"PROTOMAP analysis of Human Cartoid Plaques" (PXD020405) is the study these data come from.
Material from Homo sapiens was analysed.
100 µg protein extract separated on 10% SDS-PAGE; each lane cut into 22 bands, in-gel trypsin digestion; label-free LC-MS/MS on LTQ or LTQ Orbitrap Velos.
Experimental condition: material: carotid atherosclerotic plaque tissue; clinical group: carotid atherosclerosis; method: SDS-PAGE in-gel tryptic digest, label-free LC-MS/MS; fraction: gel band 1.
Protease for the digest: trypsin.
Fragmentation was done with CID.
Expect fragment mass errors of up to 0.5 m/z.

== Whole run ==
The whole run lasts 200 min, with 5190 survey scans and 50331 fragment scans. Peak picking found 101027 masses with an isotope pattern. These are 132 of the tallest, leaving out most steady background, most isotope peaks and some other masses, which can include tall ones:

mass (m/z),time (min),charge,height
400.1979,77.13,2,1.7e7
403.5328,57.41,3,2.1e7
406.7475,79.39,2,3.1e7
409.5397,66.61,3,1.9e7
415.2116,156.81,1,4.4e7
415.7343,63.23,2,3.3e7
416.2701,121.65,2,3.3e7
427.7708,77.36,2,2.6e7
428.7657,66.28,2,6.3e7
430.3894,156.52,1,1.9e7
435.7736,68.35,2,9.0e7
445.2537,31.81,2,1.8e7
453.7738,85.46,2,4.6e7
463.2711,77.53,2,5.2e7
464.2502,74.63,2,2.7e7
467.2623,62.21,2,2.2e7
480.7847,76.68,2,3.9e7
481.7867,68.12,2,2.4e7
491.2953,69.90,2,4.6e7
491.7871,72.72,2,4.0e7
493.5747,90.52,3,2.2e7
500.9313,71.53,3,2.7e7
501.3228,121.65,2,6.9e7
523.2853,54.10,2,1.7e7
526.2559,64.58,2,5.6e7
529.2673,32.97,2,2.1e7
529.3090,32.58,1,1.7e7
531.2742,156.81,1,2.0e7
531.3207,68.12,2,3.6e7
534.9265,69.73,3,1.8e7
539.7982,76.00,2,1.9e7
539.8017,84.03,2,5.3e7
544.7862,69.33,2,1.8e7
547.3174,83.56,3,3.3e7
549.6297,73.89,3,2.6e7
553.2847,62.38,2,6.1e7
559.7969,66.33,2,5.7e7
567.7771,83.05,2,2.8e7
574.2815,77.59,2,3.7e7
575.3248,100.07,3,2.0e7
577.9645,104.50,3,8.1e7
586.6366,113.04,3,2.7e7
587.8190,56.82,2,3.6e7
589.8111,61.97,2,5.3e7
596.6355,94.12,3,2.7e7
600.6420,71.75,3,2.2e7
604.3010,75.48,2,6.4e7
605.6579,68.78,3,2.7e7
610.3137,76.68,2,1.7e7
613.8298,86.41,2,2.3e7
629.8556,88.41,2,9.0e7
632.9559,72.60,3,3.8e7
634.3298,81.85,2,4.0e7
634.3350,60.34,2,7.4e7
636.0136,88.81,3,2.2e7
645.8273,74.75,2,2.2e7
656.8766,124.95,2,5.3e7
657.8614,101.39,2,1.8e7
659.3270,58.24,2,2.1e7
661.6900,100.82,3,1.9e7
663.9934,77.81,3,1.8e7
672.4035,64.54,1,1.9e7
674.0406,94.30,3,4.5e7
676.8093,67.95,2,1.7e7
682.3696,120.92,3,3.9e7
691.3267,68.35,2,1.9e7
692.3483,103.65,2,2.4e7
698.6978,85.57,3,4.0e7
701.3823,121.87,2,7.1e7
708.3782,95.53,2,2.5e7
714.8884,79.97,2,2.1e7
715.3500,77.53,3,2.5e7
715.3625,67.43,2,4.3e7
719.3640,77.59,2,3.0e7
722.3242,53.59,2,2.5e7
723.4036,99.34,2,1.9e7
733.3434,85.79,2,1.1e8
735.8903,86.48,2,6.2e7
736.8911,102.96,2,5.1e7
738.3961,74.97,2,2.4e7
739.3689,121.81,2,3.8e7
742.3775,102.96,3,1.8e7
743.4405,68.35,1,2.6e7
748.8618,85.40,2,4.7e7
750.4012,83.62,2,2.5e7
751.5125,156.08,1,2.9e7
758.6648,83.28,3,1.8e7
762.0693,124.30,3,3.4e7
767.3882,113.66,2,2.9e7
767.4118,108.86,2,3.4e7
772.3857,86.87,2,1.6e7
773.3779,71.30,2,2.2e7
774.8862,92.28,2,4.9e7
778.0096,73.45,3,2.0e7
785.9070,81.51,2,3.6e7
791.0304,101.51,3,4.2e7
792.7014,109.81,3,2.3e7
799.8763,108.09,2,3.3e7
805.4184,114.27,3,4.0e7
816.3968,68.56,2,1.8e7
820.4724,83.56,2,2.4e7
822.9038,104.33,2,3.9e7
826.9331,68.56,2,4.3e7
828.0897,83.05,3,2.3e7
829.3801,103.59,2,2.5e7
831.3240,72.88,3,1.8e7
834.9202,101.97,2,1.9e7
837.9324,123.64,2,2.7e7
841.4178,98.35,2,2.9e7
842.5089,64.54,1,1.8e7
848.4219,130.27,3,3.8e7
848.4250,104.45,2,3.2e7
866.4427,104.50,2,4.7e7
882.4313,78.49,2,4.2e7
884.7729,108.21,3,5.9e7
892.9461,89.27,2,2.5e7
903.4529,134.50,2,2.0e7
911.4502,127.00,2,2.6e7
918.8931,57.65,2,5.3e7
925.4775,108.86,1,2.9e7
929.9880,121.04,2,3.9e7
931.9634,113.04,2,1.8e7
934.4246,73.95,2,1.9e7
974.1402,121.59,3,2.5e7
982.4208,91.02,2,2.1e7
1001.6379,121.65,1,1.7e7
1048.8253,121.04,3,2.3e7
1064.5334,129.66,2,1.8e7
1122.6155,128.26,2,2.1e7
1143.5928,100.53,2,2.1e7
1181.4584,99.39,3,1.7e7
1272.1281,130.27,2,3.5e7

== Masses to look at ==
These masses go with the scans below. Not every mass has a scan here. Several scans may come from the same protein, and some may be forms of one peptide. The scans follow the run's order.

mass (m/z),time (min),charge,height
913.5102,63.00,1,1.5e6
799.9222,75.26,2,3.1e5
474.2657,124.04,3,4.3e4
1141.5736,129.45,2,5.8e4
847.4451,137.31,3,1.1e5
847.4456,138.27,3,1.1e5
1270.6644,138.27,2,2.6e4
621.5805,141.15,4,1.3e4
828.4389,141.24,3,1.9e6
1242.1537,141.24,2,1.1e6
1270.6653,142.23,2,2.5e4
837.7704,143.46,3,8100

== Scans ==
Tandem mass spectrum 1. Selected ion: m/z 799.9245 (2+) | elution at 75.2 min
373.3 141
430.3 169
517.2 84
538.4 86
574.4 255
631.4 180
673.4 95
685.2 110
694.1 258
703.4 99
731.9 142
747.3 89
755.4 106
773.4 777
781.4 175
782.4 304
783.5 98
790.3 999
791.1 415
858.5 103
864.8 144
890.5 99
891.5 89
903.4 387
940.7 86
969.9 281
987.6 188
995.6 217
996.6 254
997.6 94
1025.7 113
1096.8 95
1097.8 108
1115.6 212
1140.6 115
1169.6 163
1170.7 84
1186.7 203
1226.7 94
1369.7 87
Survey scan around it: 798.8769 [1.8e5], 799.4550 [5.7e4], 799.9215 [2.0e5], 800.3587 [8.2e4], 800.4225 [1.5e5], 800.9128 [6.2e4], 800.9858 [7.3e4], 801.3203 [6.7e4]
Peak identities: y13++ 694.1, y6 574.4, y10 1115.6, y11 1186.7, y9 987.6, y11-NH3 1169.6, y3 373.3, b9 1025.7, y7 673.4, b12 1226.7, y13-NH3 1369.7, y5 517.2, y11-NH3 iso1 1170.7
Likeliest peptide: VLSLAQE(cam)QVGGSPEK 65%; alternatively VLSLAQEQVGGSPE(cam)K 10%
The site of the modification is ambiguous.
Source protein: Complement C4-B (C4B, P0C0L5) (or a close relative), if the peptide is right

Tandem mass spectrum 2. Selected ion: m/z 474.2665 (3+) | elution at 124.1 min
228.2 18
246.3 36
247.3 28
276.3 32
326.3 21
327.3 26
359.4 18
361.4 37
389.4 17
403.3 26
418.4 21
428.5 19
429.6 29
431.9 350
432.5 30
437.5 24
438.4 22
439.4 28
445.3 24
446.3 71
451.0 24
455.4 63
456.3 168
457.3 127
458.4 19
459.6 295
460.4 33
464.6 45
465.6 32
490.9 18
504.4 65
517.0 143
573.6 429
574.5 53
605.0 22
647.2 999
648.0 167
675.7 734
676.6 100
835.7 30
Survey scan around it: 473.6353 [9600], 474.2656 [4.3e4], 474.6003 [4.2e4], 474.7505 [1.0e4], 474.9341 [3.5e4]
Peak identities: y10++ 647.2, y11++ 675.7, y9++ 573.6, y10+++ 431.9, y7++ or b8++ 459.6, y8++ 517.0, b3 276.3, b4 389.4
Likeliest peptide: AGFLDLKD(cam)FLPK 70%
Source protein: Talin-1 (TLN1, Q9Y490), if the peptide is right

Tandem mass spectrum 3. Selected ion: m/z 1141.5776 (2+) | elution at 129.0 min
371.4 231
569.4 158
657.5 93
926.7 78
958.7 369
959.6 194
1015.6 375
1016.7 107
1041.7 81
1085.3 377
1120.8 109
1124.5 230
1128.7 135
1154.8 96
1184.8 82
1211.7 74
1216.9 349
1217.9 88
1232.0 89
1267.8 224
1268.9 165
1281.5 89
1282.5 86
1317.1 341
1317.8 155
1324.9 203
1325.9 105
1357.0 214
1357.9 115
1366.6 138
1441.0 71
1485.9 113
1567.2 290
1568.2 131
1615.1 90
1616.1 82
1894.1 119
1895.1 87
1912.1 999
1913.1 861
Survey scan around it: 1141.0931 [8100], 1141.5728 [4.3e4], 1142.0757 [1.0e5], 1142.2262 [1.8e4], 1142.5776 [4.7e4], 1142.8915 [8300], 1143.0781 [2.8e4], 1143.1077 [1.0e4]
Peak identities: b16 1912.1, b16 iso1 1913.1, y8 1015.6, y3 371.4, b11 1267.8, y11 1357.0, b11 iso1 1268.9, y9 1128.7, b16-H2O 1894.1, y11 iso1 1357.9, y12 1485.9, y8 iso1 1016.7, b10 1154.8, b16-H2O iso1 1895.1, b9 1041.7, b8 926.7
Likeliest peptide: ALEILQEEDLID(cam)EDDIPVR 10%; alternatively ALEILQEEDLIDED(cam)DIPVR 10%; alternatively ALEILQEEDLIDEDD(cam)IPVR 10%; alternatively ALEILQEEDLIDE(cam)DDIPVR 10%
The site of the modification is ambiguous.
Source protein: Complement C4-B (C4B, P0C0L5) (or a close relative), if the peptide is right

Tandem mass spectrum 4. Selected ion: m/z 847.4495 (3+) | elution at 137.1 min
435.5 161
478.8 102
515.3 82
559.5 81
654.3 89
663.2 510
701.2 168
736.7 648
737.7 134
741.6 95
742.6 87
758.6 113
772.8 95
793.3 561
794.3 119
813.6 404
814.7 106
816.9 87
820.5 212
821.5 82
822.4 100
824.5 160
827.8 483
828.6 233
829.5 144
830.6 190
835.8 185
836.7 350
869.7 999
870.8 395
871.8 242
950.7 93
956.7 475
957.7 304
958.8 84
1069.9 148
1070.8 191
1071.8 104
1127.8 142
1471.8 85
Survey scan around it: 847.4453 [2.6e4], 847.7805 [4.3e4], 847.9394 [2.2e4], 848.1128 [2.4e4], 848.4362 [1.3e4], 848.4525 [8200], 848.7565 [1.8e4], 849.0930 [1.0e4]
Peak identities: y9 869.7, b16++ 793.3, b17-H2O++ 827.8, y10 956.7, y9 iso1 870.8, b17++ 836.7, y10 iso1 957.7, b10 1070.8, b14++ 701.2, y9++ 435.5, y11 1069.9, b11 1127.8, b10 iso1 1071.8, b7 741.6, y8 772.8, b15 1471.8, y5 559.5
Likeliest peptide: (cam)-VTASDPLDTLGSEGALSPGGVASLLR 15%; alternatively VTASD(cam)PLDTLGSEGALSPGGVASLLR 10%; alternatively VTASDPLD(cam)TLGSEGALSPGGVASLLR 10%
The site of the modification is ambiguous.
Source protein: Complement C4-B (C4B, P0C0L5) (or a close relative), if the peptide is right

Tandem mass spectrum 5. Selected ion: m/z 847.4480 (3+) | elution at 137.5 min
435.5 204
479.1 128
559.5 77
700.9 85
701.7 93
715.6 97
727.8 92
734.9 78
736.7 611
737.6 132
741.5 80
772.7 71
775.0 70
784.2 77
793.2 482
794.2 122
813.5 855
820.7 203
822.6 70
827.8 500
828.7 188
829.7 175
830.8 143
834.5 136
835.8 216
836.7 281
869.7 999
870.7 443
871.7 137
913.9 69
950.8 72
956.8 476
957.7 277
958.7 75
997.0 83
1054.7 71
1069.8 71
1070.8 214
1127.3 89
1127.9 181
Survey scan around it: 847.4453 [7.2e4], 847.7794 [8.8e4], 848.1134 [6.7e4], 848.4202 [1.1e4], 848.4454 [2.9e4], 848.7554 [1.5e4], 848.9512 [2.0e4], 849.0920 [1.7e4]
Peak identities: y9 869.7, b17-H2O++ 827.8, y10 956.8, y9 iso1 870.7, b17++ 836.7, b10 or b23++ 1070.8, y9++ 435.5, y10++ 479.1, y7 715.6, b24++ 1127.3, b14++ 700.9, b7 741.5, y5 559.5, y8 772.7, y11 1069.8, b19++ 913.9
Likeliest peptide: (cam)-VTASDPLDTLGSEGALSPGGVASLLR 10%; alternatively VTASD(cam)PLDTLGSEGALSPGGVASLLR 10%; alternatively VTASDPLDTLGSE(cam)GALSPGGVASLLR 5%; alternatively VTASDPLD(cam)TLGSEGALSPGGVASLLR 5%
The site of the modification is ambiguous.
Source protein: Complement C4-B (C4B, P0C0L5) (or a close relative), if the peptide is right

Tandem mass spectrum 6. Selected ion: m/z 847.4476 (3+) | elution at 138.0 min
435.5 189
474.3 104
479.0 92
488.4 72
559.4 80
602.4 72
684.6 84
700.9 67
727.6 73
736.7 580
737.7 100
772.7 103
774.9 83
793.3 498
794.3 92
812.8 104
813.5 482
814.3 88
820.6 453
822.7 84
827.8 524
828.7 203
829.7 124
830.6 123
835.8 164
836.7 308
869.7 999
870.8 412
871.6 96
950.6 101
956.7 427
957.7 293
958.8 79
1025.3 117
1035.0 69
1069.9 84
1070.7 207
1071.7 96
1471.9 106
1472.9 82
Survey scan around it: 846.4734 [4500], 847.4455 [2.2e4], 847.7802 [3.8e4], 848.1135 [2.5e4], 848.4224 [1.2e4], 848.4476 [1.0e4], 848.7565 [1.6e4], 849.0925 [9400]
Peak identities: none
Likeliest peptide: unknown

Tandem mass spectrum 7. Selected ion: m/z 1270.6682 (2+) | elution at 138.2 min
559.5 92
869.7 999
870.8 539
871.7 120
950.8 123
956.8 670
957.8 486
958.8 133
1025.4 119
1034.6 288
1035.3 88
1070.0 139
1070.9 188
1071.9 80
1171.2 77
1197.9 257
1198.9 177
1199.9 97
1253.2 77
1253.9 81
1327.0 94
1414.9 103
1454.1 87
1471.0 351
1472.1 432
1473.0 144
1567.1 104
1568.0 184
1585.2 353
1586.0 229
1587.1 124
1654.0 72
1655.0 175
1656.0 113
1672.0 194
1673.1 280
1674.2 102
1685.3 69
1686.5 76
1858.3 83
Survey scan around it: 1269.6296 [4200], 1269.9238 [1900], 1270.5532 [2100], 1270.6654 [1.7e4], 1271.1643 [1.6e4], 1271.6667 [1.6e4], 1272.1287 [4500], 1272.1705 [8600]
Peak identities: y9 869.7, y10 956.8, y9 iso1 870.8, b15 1472.1, b16 1585.2, y16 1471.0, y13 1197.9, b16 iso1 1586.0, b17 1672.0, b10 1070.9, y13 iso1 1198.9, b15 iso1 1473.0, y11 1070.0, y17-NH3 or b16-H2O 1567.1, y14 1327.0, y5 559.5, b10 iso1 1071.9, y18 iso1 1686.5, b17-H2O 1654.0, y18 1685.3
Likeliest peptide: (cam)-VTASDPLDTLGSEGALSPGGVASLLR 25%; alternatively VTASDPLD(cam)TLGSEGALSPGGVASLLR 5%; alternatively VTASD(cam)PLDTLGSEGALSPGGVASLLR 5%
The site of the modification is ambiguous.
Source protein: Complement C4-B (C4B, P0C0L5) (or a close relative), if the peptide is right

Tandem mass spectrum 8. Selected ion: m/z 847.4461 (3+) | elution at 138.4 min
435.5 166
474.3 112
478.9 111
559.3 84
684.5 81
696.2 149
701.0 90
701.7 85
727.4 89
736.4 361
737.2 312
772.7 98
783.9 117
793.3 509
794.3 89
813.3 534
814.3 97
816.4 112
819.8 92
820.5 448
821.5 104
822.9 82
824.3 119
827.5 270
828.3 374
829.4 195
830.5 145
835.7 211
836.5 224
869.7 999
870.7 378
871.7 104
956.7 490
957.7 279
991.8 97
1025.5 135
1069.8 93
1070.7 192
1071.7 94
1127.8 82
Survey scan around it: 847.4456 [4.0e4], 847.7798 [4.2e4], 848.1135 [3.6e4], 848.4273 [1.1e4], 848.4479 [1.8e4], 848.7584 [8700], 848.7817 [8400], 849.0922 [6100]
Peak identities: y9 869.7, b16++ 793.3, y10 956.7, y9 iso1 870.7, b17-H2O++ 827.5, b17++ 836.5, b10 or b23++ 1070.7, y9++ 435.5, b5 474.3, y10++ 478.9, y8 772.7, b21++ 991.8, y11 1069.8, b14++ 701.0, y5 559.3, b11 1127.8, b7 684.5
Likeliest peptide: VTASDPLD(cam)TLGSEGALSPGGVASLLR 20%; alternatively VTASD(cam)PLDTLGSEGALSPGGVASLLR 5%; alternatively (cam)-VTASDPLDTLGSEGALSPGGVASLLR 5%; alternatively VTASDPLDTLGSE(cam)GALSPGGVASLLR 5%
The site of the modification is ambiguous.
Source protein: Complement C4-B (C4B, P0C0L5) (or a close relative), if the peptide is right

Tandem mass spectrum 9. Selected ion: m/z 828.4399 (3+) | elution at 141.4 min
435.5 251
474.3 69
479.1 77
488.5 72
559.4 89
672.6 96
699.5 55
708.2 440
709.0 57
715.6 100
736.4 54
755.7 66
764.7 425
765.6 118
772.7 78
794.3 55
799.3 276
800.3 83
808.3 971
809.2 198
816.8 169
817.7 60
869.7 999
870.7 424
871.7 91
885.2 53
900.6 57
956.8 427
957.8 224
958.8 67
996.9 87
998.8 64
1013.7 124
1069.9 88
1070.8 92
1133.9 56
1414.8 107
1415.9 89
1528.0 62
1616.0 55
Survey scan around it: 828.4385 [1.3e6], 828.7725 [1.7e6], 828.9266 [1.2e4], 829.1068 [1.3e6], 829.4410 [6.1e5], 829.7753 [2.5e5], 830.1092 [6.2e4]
Peak identities: y9 869.7, b17++ 808.3, b15++ 708.2, y10 956.8, b16++ 764.7, y9 iso1 870.7, b17-H2O++ 799.3, y9++ 435.5, y10 iso1 957.8, b10 1013.7, b15 1414.8, y7 715.6, b14++ 672.6, b11 1070.8, b15 iso1 1415.9, y5 559.4, y11 1069.9, y21-H2O++ 996.9, y8 772.7, y10++ 479.1, y4 488.5, b5 474.3, b22++ 998.8, b16 1528.0, y16++ 736.4, b19++ 885.2
Likeliest peptide: VTASDPLDTLGSEGALSPGGVASLLR 90%
Source protein: Complement C4-B (C4B, P0C0L5) (or a close relative)

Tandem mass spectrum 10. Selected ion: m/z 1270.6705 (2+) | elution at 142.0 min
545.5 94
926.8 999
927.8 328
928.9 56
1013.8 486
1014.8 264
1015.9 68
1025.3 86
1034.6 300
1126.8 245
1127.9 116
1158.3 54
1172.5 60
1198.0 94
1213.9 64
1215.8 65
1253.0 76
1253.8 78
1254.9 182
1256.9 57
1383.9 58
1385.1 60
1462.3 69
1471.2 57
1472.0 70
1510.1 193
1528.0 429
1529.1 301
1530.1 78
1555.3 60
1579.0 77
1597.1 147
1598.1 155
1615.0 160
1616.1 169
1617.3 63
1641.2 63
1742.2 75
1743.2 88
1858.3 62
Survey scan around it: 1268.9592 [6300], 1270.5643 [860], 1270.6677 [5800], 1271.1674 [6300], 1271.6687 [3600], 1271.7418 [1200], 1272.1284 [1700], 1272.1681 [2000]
Peak identities: none
Likeliest peptide: no peptide assigned

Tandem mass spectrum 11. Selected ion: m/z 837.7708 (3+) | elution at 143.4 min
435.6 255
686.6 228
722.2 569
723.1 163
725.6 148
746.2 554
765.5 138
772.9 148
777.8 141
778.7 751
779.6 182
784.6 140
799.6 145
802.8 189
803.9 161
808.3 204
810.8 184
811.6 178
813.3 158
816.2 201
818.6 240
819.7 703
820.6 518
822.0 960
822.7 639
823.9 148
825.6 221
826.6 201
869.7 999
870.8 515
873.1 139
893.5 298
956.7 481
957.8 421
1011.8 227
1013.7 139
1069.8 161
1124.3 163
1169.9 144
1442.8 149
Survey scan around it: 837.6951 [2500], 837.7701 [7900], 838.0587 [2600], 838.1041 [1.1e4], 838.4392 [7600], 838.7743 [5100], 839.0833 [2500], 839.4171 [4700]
Peak identities: none
Likeliest peptide: no peptide assigned

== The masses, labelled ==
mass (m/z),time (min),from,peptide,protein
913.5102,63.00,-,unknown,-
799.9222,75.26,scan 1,VLSLAQE(cam)QVGGSPEK (uncertain),"C4B (or a close relative), if the peptide is right"
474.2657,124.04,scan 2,AGFLDLKD(cam)FLPK (uncertain),"TLN1, if the peptide is right"
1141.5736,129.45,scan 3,ALEILQEEDLID(cam)EDDIPVR (only a guess),"C4B (or a close relative), if the peptide is right"
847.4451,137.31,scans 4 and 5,(cam)-VTASDPLDTLGSEGALSPGGVASLLR (only a guess),"C4B (or a close relative), if the peptide is right"
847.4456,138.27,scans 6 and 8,VTASDPLD(cam)TLGSEGALSPGGVASLLR (only a guess),"C4B (or a close relative), if the peptide is right"
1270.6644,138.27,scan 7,(cam)-VTASDPLDTLGSEGALSPGGVASLLR (only a guess),"C4B (or a close relative), if the peptide is right"
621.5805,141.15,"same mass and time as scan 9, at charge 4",VTASDPLDTLGSEGALSPGGVASLLR,C4B (or a close relative)
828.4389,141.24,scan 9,VTASDPLDTLGSEGALSPGGVASLLR,C4B (or a close relative)
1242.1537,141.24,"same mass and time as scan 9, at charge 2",VTASDPLDTLGSEGALSPGGVASLLR,C4B (or a close relative)
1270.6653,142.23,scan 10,unknown,-
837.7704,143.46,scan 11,unknown,-